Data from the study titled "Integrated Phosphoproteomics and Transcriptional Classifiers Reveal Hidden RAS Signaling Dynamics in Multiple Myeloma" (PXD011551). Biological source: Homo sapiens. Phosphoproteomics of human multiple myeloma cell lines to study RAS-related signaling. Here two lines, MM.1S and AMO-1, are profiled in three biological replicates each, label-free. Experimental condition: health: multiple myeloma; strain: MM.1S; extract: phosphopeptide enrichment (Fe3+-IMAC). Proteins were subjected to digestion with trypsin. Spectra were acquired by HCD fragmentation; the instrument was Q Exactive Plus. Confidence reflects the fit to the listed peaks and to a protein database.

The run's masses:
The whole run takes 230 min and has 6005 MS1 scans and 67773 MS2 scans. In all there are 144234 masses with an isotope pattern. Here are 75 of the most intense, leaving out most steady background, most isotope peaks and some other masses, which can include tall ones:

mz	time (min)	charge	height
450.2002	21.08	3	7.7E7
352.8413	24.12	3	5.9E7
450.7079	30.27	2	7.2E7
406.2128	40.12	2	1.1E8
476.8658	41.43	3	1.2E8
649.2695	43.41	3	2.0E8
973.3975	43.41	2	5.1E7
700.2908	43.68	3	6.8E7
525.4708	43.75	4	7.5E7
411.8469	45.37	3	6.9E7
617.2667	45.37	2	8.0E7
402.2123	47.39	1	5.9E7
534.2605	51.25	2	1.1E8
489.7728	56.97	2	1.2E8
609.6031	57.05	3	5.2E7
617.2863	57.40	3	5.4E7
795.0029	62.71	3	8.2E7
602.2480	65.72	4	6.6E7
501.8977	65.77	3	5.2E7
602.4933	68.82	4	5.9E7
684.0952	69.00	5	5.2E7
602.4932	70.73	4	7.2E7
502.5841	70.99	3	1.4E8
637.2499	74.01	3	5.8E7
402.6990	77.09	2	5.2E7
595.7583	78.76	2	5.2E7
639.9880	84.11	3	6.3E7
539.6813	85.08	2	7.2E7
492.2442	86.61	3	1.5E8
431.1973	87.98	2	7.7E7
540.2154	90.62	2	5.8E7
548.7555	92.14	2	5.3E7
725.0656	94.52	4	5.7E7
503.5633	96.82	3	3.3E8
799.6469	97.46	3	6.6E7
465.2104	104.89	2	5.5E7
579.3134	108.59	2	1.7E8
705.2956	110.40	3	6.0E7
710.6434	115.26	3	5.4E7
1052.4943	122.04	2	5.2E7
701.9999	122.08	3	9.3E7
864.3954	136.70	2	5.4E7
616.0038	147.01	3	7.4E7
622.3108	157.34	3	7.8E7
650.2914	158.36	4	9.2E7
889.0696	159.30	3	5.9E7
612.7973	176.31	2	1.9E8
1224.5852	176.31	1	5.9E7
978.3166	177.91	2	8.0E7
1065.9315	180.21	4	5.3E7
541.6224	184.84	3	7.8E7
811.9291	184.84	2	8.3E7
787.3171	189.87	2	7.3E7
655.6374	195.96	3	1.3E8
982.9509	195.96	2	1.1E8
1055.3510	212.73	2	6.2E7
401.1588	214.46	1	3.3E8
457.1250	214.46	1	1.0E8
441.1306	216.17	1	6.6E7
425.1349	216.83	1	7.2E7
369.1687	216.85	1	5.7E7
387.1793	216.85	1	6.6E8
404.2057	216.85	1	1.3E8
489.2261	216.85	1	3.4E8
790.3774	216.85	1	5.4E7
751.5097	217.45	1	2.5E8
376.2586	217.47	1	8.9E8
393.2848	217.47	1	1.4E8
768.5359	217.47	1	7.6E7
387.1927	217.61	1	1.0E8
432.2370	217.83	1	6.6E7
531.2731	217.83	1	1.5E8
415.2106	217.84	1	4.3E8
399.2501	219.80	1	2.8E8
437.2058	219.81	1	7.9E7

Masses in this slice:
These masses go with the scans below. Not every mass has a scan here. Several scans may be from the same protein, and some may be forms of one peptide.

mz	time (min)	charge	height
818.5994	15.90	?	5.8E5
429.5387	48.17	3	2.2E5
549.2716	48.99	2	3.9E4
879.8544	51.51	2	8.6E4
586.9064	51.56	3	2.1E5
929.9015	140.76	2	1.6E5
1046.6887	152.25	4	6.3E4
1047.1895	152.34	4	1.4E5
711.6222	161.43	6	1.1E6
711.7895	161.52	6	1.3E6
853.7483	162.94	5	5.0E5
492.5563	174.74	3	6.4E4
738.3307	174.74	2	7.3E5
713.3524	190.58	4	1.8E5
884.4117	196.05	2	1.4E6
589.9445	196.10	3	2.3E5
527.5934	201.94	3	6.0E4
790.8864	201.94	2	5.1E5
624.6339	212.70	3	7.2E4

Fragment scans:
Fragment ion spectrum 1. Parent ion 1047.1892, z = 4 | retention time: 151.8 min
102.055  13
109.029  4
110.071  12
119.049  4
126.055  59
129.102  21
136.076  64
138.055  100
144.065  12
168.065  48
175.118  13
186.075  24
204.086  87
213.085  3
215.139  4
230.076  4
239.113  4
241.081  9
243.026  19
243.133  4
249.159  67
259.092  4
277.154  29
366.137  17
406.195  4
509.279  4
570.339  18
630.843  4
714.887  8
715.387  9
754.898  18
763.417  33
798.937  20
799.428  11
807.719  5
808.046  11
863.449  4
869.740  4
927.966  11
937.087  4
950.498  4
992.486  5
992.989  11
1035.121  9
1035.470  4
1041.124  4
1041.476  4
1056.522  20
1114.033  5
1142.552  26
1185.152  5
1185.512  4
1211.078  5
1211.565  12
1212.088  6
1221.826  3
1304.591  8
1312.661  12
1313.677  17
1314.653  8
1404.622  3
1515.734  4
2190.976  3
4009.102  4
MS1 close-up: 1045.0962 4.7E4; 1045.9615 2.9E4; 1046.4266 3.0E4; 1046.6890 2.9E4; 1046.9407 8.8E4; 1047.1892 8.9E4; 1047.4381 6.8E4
Ions assigned:
175.118 y1
570.339 y6
950.498 y10
630.843 y13^2
714.887 y15^2
763.417 y16^2
509.279 y16^3
798.937 y17^2
863.449 y18^2
927.966 y19^2
992.486 y20^2
1056.522 y22^2
1114.033 y23^2
1142.552 y24^2
1211.078 y25^2
807.719 y25^3
869.740 y27^3
277.154 b2
406.195 b3
754.898 y16-NH3^2
249.159 a2
230.076 int GDG
102.055 immonium E
110.071 immonium H
136.076 immonium Y
715.387 y15^2 iso1
808.046 y25^3 iso1
992.989 y20^2 iso1
Candidates:
1) YLEEDNS[+79.9663]DESDAEGEHGDGAEEEAPPAGPRPGPEPAGLGR isolated at M+2: tentative, 45%
2) YLEEDNSDES[+79.9663]DAEGEHGDGAEEEAPPAGPRPGPEPAGLGR isolated at M+2: tentative, 40%
The fragments leave the site open.

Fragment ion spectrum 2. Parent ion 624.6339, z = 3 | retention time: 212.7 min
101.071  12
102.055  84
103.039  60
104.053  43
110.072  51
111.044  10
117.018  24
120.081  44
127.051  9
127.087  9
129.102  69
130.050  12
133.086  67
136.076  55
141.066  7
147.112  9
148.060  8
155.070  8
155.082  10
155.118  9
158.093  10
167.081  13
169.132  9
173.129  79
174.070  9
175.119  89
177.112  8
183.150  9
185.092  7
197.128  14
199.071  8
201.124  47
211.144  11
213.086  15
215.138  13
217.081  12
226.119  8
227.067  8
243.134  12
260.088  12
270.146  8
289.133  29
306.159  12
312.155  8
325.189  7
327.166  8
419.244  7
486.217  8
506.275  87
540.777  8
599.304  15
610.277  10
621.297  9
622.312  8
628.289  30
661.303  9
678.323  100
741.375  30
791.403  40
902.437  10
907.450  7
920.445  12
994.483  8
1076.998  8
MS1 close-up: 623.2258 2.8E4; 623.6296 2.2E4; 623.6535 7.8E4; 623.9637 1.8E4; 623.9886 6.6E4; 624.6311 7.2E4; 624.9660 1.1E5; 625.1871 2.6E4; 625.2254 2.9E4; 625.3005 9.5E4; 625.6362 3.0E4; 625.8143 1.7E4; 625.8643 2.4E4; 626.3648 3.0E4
Ions assigned:
175.119 y1
306.159 y2
419.244 y3
506.275 y4
621.297 y5
678.323 y6
791.403 y7
920.445 y8
158.093 y1-NH3
289.133 y2-NH3
661.303 y6-NH3
902.437 y8-H2O
325.189 b4-H3PO4
628.289 b7-H3PO4
741.375 b8-H3PO4
260.088 int GDS
102.055 immonium E
104.053 immonium M
Candidates:
1) AALS[+79.9663]SSELLELGDSLMR: tentative, 50%
2) AALSSS[+79.9663]ELLELGDSLMR: doubtful, 25%
3) AALSS[+79.9663]SELLELGDSLMR: doubtful, 25%
The fragments leave the site open.

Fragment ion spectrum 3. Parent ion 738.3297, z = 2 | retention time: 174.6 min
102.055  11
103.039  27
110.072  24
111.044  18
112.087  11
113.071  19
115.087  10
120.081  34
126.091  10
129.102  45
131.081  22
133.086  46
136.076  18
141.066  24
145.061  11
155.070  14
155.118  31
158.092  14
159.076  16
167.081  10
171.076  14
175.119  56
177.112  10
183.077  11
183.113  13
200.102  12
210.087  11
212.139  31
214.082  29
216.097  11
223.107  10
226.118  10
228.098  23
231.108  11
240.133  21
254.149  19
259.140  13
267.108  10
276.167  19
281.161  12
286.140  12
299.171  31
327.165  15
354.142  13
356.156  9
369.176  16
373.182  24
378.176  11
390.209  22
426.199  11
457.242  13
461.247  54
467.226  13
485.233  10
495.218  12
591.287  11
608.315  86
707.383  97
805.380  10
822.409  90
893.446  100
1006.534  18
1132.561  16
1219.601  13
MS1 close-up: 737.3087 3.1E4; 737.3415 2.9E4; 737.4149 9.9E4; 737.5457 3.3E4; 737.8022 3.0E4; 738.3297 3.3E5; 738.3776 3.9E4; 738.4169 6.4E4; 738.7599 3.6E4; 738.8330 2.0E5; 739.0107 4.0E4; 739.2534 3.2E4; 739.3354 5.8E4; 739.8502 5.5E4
Ions assigned:
175.119 y1
276.167 y2
390.209 y3
461.247 y4
608.315 y5
707.383 y6
822.409 y7
893.446 y8
1006.534 y9
159.076 b2
158.092 y1-NH3
259.140 y2-NH3
373.182 y3-NH3
591.287 y5-NH3
805.380 y7-NH3
1219.601 y12-H3PO4
141.066 b2-H2O
228.098 b3-H2O
485.233 b6-H3PO4
131.081 a2
145.061 int SG
216.097 int NT
286.140 int ADV
112.087 immonium R-NH3
120.081 immonium F
Candidates:
1) GTSGS[+79.9663]LADVFANTR: fairly confident, 85%
2) GTS[+79.9663]GSLADVFANTR: doubtful, 15%
The fragments leave the site open.

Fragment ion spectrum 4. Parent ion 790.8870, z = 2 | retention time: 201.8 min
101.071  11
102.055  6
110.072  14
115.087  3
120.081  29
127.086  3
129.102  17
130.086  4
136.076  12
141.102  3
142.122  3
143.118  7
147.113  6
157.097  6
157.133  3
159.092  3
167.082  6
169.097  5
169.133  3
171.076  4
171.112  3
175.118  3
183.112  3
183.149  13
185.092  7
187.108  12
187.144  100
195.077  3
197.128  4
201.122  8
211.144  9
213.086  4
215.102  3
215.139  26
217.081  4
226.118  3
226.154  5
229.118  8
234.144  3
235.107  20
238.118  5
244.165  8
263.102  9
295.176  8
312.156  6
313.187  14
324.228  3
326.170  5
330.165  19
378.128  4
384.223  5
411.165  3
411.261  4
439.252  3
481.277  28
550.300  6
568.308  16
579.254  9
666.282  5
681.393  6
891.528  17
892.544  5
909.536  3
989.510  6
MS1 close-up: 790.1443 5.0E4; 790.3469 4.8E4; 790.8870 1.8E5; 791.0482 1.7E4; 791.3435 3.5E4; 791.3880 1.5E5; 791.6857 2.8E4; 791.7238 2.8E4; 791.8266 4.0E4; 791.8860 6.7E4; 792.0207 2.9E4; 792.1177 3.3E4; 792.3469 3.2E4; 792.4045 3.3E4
Ions assigned:
147.113 y1
244.165 y2
411.165 y3
579.254 y5
666.282 y6
989.510 y9
215.139 b2
330.165 b3
129.102 y1-H2O
130.086 y1-NH3
226.154 y2-H2O
313.187 y3-H3PO4
384.223 y4-H3PO4
481.277 y5-H3PO4
568.308 y6-H3PO4
681.393 y7-H3PO4
891.528 y9-H3PO4
197.128 b2-H2O
312.156 b3-H2O
187.144 a2
141.102 int PA-CO
157.097 int SP-CO
167.082 int SP-H2O
169.097 int PA
183.112 int LS-H2O
183.149 int PL-CO
185.092 int SP
201.122 int LS
211.144 int PL
213.086 int DP
229.118 int LD
235.107 int DF-CO
263.102 int DF
324.228 int PLL
326.170 int DPL
378.128 int DFD
411.261 int PLLS
439.252 int DPLL
120.081 immonium F
Candidates:
1) TLDFDPLLSPAS[+79.9663]PK: confident, 99%

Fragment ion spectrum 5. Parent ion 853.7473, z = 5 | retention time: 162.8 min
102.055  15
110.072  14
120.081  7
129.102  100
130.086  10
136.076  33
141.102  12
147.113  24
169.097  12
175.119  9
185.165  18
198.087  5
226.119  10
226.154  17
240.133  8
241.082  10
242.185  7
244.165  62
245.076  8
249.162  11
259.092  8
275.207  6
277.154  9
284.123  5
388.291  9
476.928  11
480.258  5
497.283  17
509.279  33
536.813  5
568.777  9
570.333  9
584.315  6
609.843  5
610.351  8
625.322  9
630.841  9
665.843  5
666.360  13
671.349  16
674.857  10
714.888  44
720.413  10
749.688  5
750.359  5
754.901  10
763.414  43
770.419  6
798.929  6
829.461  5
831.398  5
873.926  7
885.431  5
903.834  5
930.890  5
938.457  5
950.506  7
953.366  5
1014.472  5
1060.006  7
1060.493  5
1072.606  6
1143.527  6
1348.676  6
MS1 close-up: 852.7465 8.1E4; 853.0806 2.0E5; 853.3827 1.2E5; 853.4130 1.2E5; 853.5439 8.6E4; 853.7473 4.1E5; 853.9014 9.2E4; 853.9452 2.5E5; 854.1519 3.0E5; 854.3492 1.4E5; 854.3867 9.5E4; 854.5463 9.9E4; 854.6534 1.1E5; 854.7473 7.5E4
Ions assigned:
175.119 y1
570.333 y6
950.506 y10
630.841 y13^2
666.360 y14^2
714.888 y15^2
476.928 y15^3
763.414 y16^2
509.279 y16^3
798.929 y17^2
277.154 b2
754.901 y16-NH3^2
249.162 a2
226.119 int PAG
284.123 int GPE
102.055 immonium E
110.072 immonium H
136.076 immonium Y
Candidates:
1) YLEEDNS[+79.9663]DES[+79.9663]DAEGEHGDGAEEEAPPAGPRPGPEPAGLGR isolated at M+1: tentative, 55%

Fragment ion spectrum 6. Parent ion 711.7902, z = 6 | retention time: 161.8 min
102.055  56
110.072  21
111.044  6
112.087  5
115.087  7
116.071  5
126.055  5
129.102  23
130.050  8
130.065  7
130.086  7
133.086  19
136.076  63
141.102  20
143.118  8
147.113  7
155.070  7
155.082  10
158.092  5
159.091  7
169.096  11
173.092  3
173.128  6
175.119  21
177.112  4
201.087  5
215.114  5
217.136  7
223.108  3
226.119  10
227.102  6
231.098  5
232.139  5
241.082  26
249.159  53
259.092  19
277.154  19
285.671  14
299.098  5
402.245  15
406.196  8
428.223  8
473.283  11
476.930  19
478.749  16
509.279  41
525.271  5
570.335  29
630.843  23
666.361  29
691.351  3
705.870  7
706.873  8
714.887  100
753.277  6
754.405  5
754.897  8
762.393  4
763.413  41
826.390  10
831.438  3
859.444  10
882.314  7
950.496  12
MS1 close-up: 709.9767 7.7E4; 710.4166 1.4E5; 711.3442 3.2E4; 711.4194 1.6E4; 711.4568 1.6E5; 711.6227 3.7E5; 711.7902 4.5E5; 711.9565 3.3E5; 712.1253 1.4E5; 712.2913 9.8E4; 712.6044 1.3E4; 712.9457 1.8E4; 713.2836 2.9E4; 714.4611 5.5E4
Ions assigned:
175.119 y1
232.139 y2
402.245 y4
473.283 y5
570.335 y6
285.671 y6^2
950.496 y10
630.843 y13^2
666.361 y14^2
714.887 y15^2
476.930 y15^3
763.413 y16^2
509.279 y16^3
277.154 b2
406.196 b3
158.092 y1-NH3
215.114 y2-NH3
754.405 y16-H2O^2
754.897 y16-NH3^2
249.159 a2
141.102 int AP-CO
155.082 int GP
169.096 int AP
173.092 int AE-CO
201.087 int AE
226.119 int PAG
227.102 int PE
231.098 int EE-CO
241.082 int EE-H2O
259.092 int EE
102.055 immonium E
110.072 immonium H
112.087 immonium R-NH3
136.076 immonium Y
Candidates:
1) YLEEDNS[+79.9663]DES[+79.9663]DAEGEHGDGAEEEAPPAGPRPGPEPAGLGR isolated at M+2: fairly confident, 85%

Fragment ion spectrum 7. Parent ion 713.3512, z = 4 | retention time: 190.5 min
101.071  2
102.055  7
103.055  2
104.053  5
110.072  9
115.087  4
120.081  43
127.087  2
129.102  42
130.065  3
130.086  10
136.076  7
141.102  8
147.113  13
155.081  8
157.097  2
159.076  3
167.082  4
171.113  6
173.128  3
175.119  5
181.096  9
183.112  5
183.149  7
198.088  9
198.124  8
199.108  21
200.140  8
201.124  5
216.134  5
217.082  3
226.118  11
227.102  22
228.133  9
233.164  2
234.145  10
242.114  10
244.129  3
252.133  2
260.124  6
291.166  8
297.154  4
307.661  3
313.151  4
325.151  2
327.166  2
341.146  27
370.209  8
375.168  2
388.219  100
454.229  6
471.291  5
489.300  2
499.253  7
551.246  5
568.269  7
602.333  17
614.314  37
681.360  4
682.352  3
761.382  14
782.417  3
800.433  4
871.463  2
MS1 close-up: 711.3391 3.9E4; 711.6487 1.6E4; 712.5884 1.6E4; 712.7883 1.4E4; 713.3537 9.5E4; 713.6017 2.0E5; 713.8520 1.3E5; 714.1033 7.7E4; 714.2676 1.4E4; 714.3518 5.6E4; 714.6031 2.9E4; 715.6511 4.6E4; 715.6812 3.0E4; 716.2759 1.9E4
Ions assigned:
147.113 y1
234.145 y2
291.166 y3
388.219 y4
614.314 y6
307.661 y6^2
761.382 y7
471.291 b5
602.333 b6
800.433 b8
871.463 b9
129.102 y1-H2O
130.086 y1-NH3
216.134 y2-H2O
370.209 y4-H2O
499.253 y5-H2O
782.417 b8-H2O
127.087 int PG-CO
155.081 int PG
157.097 int VG
159.076 int SA
171.113 int PT-CO
181.096 int PT-H2O
199.108 int PT
200.140 int NL-CO
226.118 int VGS-H2O
227.102 int PE
228.133 int NL
242.114 int PGS
244.129 int VGS
327.166 int PTAG
341.146 int PEN
375.168 int VGSM
454.229 int PENL
568.269 int PENLN
681.360 int PENLNL
102.055 immonium E
104.053 immonium M
120.081 immonium F
Candidates:
1) KVVGSMPTAGSAGS[+79.9663]VPENLNLFPEPGSK: leaning, 75%
2) KVVGSMPTAGS[+79.9663]AGSVPENLNLFPEPGSK: doubtful, 15%
The fragments leave the site open.

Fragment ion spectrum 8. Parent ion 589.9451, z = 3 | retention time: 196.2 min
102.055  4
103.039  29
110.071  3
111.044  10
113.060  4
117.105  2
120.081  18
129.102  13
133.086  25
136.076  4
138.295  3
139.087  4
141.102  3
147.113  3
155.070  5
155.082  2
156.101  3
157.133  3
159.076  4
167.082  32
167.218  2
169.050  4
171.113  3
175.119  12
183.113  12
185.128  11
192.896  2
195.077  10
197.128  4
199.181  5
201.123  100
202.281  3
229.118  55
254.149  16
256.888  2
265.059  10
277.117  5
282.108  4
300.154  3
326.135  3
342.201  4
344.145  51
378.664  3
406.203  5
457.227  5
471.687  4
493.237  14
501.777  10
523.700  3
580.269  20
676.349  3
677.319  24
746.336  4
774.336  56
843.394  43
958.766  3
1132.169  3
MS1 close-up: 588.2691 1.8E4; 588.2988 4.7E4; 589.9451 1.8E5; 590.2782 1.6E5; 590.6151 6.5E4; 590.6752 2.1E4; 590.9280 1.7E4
Ions assigned:
175.119 y1
406.203 y4
493.237 y5
580.269 y6
677.319 y7
229.118 b2
344.145 b3
457.227 b4
746.336 y8-H3PO4
843.394 y9-H3PO4
326.135 b3-H2O
201.123 a2
157.133 int LA-CO
159.076 int AS
185.128 int LA
197.128 int VP
265.059 int PS[+79.9663]
342.201 int LDL
Candidates:
1) DLDLLASVPS[+79.9663]PSSSGSR: fairly confident, 90%
2) DLDLLAS[+79.9663]VPSPSSSGSR: doubtful, 5%
The fragments leave the site open.

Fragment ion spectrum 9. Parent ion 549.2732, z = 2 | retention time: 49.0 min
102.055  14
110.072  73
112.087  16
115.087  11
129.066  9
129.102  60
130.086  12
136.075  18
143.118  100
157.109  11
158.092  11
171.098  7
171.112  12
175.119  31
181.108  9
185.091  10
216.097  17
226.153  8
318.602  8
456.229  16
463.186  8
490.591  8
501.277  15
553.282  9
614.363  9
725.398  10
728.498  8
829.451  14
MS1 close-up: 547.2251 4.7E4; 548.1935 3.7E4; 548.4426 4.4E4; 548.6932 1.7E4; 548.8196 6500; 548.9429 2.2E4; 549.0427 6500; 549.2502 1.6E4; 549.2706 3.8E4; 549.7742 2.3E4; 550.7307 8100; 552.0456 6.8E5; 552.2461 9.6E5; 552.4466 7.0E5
Ions assigned: nothing assigned
Candidates: none found

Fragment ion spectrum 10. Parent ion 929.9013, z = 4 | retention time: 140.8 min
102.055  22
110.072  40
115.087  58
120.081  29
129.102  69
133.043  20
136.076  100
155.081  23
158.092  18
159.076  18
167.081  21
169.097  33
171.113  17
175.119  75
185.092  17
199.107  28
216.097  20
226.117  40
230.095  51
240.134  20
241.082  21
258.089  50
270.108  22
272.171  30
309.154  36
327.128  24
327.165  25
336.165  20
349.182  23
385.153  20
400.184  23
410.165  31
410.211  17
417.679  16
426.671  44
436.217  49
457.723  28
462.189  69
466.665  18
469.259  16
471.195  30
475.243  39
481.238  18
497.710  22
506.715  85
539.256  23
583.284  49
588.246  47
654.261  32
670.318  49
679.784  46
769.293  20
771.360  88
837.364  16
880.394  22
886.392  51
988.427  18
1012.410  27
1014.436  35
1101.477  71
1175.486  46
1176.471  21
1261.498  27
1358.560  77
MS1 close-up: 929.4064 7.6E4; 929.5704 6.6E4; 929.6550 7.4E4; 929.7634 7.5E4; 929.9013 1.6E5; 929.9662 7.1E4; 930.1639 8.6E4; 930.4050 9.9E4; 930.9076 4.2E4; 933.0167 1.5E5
Ions assigned:
175.119 y1
349.182 y3
436.217 y4
583.284 y5
670.318 y6
771.360 y7
886.392 y8
1014.436 y9
1101.477 y10
1261.498 y11
1358.560 y12
679.784 y12^2
654.261 b5
769.293 b6
385.153 b6^2
471.195 b8^2
1012.410 b9
506.715 b9^2
1175.486 b10
588.246 b10^2
837.364 b16^2
158.092 y1-NH3
462.189 b3-H2O
469.259 b4-H3PO4
336.165 b6-H3PO4^2
426.671 b7-H2O^2
457.723 b9-H3PO4^2
497.710 b9-H2O^2
539.256 b10-H3PO4^2
155.081 int PG
159.076 int GT
169.097 int PA
171.113 int AV
199.107 int TP
216.097 int SQ
226.117 int PAG
230.095 int PC[+57.0215]-CO
258.089 int PC[+57.0215]
270.108 int PGN[+0.9840]
327.128 int PGN[+0.9840]G
327.165 int PAGT
120.081 immonium F
133.043 immonium C(cam)
136.076 immonium Y
Candidates:
1) RRS[+79.9663]SSDTAAYPAGTTAVGTPGN[+0.9840]GTPC[+57.0215]SQDTSFSSSR isolated at M+1: leaning, 80%

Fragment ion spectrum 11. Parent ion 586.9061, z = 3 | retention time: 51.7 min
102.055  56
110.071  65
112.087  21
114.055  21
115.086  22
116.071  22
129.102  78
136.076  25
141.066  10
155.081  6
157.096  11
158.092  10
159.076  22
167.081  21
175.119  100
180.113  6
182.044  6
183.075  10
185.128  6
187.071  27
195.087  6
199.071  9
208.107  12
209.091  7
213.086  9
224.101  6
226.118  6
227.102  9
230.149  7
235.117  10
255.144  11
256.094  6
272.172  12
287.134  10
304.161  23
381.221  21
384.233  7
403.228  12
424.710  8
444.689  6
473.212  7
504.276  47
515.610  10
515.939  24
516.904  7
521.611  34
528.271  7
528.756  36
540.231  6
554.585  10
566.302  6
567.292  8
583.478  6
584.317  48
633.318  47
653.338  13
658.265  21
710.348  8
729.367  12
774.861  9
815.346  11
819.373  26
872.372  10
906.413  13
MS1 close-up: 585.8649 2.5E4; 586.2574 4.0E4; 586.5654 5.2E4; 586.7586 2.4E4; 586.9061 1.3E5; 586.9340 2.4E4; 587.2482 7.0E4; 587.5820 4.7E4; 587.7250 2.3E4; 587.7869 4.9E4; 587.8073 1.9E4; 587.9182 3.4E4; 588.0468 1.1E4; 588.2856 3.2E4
Ions assigned:
175.119 y1
304.161 y2
403.228 y3
504.276 y4
633.318 y5
819.373 y7
906.413 y8
230.149 b2
158.092 y1-NH3
287.134 y2-NH3
658.265 b6-H3PO4
102.055 immonium E
112.087 immonium R-NH3
Candidates:
1) TKDDS[+79.9663]EPSGEETVER: fairly confident, 95%

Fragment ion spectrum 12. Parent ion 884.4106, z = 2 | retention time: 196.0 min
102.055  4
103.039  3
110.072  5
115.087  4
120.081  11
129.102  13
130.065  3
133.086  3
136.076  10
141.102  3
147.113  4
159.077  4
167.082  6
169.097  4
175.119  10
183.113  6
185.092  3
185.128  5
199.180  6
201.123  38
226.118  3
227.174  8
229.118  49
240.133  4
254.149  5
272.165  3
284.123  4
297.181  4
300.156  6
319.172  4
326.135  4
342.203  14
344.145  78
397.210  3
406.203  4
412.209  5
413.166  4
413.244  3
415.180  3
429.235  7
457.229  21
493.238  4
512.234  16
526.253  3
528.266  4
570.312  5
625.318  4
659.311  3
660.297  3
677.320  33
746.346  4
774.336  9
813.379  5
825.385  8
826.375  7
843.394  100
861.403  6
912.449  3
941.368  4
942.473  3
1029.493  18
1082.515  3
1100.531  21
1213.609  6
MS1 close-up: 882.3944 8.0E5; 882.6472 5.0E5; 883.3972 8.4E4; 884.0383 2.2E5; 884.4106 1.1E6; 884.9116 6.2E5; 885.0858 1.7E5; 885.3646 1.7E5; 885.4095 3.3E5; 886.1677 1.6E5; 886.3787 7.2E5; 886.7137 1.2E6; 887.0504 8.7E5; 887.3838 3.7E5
The same neutral mass as scan 8, in a different charge state and at about the same time. The peaks in common include that scan's b2, b3, b4, y1, y4, y5 and y7.
Ions assigned:
175.119 y1
319.172 y3
406.203 y4
493.238 y5
677.320 y7
941.368 y9
229.118 b2
344.145 b3
457.229 b4
570.312 b5
659.311 y7-H2O
660.297 y7-NH3
746.346 y8-H3PO4
843.394 y9-H3PO4
1029.493 y11-H3PO4
1100.531 y12-H3PO4
1213.609 y13-H3PO4
326.135 b3-H2O
201.123 a2
429.235 a4
159.077 int AS
167.082 int PS-H2O
185.092 int PS
185.128 int LA
199.180 int LL-CO
227.174 int LL
342.203 int LDL
Candidates:
1) DLDLLASVPS[+79.9663]PSSSGSR: fairly confident, 90%
2) DLDLLAS[+79.9663]VPSPSSSGSR: doubtful, 5%
The fragments leave the site open.

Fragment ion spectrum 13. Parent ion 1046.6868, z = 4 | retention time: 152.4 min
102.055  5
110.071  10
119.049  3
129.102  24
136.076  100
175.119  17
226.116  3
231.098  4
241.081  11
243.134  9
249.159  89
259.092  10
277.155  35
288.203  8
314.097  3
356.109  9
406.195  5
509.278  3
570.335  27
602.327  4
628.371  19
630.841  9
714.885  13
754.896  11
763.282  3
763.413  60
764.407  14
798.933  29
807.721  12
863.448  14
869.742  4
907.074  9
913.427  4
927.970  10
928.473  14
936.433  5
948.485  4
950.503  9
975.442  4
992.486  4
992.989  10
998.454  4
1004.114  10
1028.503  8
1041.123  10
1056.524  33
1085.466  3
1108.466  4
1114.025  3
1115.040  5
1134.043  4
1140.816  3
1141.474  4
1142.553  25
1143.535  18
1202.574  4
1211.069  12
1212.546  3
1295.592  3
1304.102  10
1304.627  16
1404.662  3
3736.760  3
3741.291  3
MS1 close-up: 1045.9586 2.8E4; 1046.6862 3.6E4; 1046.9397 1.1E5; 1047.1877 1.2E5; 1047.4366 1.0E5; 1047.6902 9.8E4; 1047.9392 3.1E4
Ions assigned:
175.119 y1
570.335 y6
950.503 y10
602.327 y12^2
630.841 y13^2
714.885 y15^2
763.413 y16^2
509.278 y16^3
798.933 y17^2
863.448 y18^2
927.970 y19^2
992.486 y20^2
1056.524 y22^2
1114.025 y23^2
1142.553 y24^2
1211.069 y25^2
807.721 y25^3
1304.102 y27^2
869.742 y27^3
936.433 y29^3
1140.816 y34^3
277.155 b2
406.195 b3
754.896 y16-NH3^2
1134.043 y24-NH3^2
1202.574 y25-NH3^2
1295.592 y27-NH3^2
249.159 a2
226.116 int PAG
231.098 int EE-CO
241.081 int EE-H2O
243.134 int LE
259.092 int EE
102.055 immonium E
110.071 immonium H
136.076 immonium Y
928.473 y19^2 iso1
Candidates:
1) YLEEDNS[+79.9663]DESDAEGEHGDGAEEEAPPAGPRPGPEPAGLGR: tentative, 50%
2) YLEEDNSDES[+79.9663]DAEGEHGDGAEEEAPPAGPRPGPEPAGLGR: tentative, 50%
The fragments leave the site open.

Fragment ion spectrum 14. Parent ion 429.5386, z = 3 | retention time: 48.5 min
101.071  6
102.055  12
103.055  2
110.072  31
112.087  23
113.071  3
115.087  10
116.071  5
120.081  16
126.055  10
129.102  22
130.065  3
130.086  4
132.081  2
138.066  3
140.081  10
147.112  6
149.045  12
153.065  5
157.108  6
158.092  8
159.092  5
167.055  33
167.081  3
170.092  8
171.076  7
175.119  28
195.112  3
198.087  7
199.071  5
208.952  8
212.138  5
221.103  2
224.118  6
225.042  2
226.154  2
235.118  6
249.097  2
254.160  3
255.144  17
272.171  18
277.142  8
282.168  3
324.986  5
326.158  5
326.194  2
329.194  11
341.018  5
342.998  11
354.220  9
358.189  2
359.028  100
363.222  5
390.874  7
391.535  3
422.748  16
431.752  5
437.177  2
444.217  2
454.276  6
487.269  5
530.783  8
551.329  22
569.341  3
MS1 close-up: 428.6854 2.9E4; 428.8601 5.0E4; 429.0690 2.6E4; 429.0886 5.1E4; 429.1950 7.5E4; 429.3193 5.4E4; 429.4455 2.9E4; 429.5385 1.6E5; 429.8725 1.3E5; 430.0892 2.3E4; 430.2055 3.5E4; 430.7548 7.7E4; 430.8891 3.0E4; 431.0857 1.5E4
Ions assigned:
175.119 y1
272.171 y2
157.108 y1-H2O
158.092 y1-NH3
254.160 y2-H2O
255.144 y2-NH3
454.276 y4-H3PO4
551.329 y5-H3PO4
354.220 y6-H3PO4^2
422.748 y7-H3PO4^2
487.269 y8-H3PO4^2
530.783 y9-H3PO4^2
198.087 b2-H2O
199.071 b2-NH3
101.071 a1
102.055 immonium E
110.072 immonium H
112.087 immonium R-NH3
Candidates:
1) QSEHRPS[+79.9663]LPR: fairly confident, 95%

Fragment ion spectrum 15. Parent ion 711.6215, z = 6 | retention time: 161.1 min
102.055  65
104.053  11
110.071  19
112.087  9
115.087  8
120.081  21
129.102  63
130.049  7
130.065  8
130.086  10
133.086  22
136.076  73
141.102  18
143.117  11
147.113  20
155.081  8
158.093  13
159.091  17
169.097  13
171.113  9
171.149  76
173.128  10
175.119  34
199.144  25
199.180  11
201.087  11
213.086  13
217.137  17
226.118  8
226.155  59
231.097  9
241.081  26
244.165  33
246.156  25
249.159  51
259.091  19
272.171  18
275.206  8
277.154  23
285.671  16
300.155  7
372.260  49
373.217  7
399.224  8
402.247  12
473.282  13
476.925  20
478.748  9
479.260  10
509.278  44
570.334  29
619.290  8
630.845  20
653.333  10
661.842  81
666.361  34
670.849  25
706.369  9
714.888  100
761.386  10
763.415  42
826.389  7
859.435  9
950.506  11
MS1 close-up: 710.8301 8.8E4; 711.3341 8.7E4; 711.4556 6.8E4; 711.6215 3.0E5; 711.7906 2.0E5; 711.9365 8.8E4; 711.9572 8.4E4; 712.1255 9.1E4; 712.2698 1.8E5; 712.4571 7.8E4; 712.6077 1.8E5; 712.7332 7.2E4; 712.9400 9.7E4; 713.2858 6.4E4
Ions assigned:
175.119 y1
402.247 y4
473.282 y5
570.334 y6
285.671 y6^2
950.506 y10
630.845 y13^2
666.361 y14^2
714.888 y15^2
476.925 y15^3
763.415 y16^2
509.278 y16^3
277.154 b2
158.093 y1-NH3
706.369 y15-NH3^2
249.159 a2
226.118 int PAG
102.055 immonium E
110.071 immonium H
112.087 immonium R-NH3
136.076 immonium Y
Candidates:
1) YLEEDNS[+79.9663]DES[+79.9663]DAEGEHGDGAEEEAPPAGPRPGPEPAGLGR isolated at M+1: leaning, 75%
2) YLEEDN[+0.9840]S[+79.9663]DES[+79.9663]DAEGEHGDGAEEEAPPAGPRPGPEPAGLGR: doubtful, 10%
The extra dalton could be deamidation or an isotope peak.

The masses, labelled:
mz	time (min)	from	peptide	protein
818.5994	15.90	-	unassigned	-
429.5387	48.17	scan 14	QSEHRPS[+79.9663]LPR	IRAG2
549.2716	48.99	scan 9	unassigned	-
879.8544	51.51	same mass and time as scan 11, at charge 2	TKDDS[+79.9663]EPSGEETVER	IRAG2
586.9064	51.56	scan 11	TKDDS[+79.9663]EPSGEETVER	IRAG2
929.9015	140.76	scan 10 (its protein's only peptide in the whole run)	RRS[+79.9663]SSDTAAYPAGTTAVGTPGN[+0.9840]GTPC[+57.0215]SQDTSFSSSR isolated at M+1 (uncertain)	SETD1A, if the peptide is right (rests on one peptide)
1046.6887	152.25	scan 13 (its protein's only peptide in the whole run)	YLEEDNS[+79.9663]DESDAEGEHGDGAEEEAPPAGPRPGPEPAGLGR (site uncertain)	UNC93B1 (rests on one peptide)
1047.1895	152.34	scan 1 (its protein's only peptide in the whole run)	YLEEDNS[+79.9663]DESDAEGEHGDGAEEEAPPAGPRPGPEPAGLGR isolated at M+2 (site uncertain)	UNC93B1 (rests on one peptide)
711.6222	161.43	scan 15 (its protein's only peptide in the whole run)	YLEEDNS[+79.9663]DES[+79.9663]DAEGEHGDGAEEEAPPAGPRPGPEPAGLGR isolated at M+1 (uncertain)	UNC93B1 (rests on one peptide)
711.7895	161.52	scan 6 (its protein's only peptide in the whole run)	YLEEDNS[+79.9663]DES[+79.9663]DAEGEHGDGAEEEAPPAGPRPGPEPAGLGR isolated at M+2	UNC93B1 (rests on one peptide)
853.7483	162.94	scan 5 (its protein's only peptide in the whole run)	YLEEDNS[+79.9663]DES[+79.9663]DAEGEHGDGAEEEAPPAGPRPGPEPAGLGR isolated at M+1 (uncertain)	UNC93B1, if the peptide is right (rests on one peptide)
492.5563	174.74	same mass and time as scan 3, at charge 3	GTSGS[+79.9663]LADVFANTR (site uncertain)	DIP2B
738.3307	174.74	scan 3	GTSGS[+79.9663]LADVFANTR (site uncertain)	DIP2B
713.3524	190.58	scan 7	KVVGSMPTAGSAGS[+79.9663]VPENLNLFPEPGSK (site uncertain)	SMAP2
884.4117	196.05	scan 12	DLDLLASVPS[+79.9663]PSSSGSR (site uncertain)	SMAP2
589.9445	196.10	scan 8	DLDLLASVPS[+79.9663]PSSSGSR (site uncertain)	SMAP2
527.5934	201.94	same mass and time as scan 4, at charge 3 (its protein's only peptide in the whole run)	TLDFDPLLSPAS[+79.9663]PK	AKIRIN2 (rests on one peptide)
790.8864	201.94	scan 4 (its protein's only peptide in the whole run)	TLDFDPLLSPAS[+79.9663]PK	AKIRIN2 (rests on one peptide)
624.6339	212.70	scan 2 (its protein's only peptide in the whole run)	AALS[+79.9663]SSELLELGDSLMR (site uncertain)	ANKIB1 (rests on one peptide)

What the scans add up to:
- Scans 7, 8 and 12: 2 peptides of Stromal membrane-associated protein 2 (SMAP2, Q8WU79). These scans cover residues 210-254 of its 429 residues.
- Scans 11 and 14: 2 peptides of Inositol 1,4,5-triphosphate receptor associated 2 (IRAG2, Q12912). These scans cover residues 412-421 and 440-454 of its 555 residues.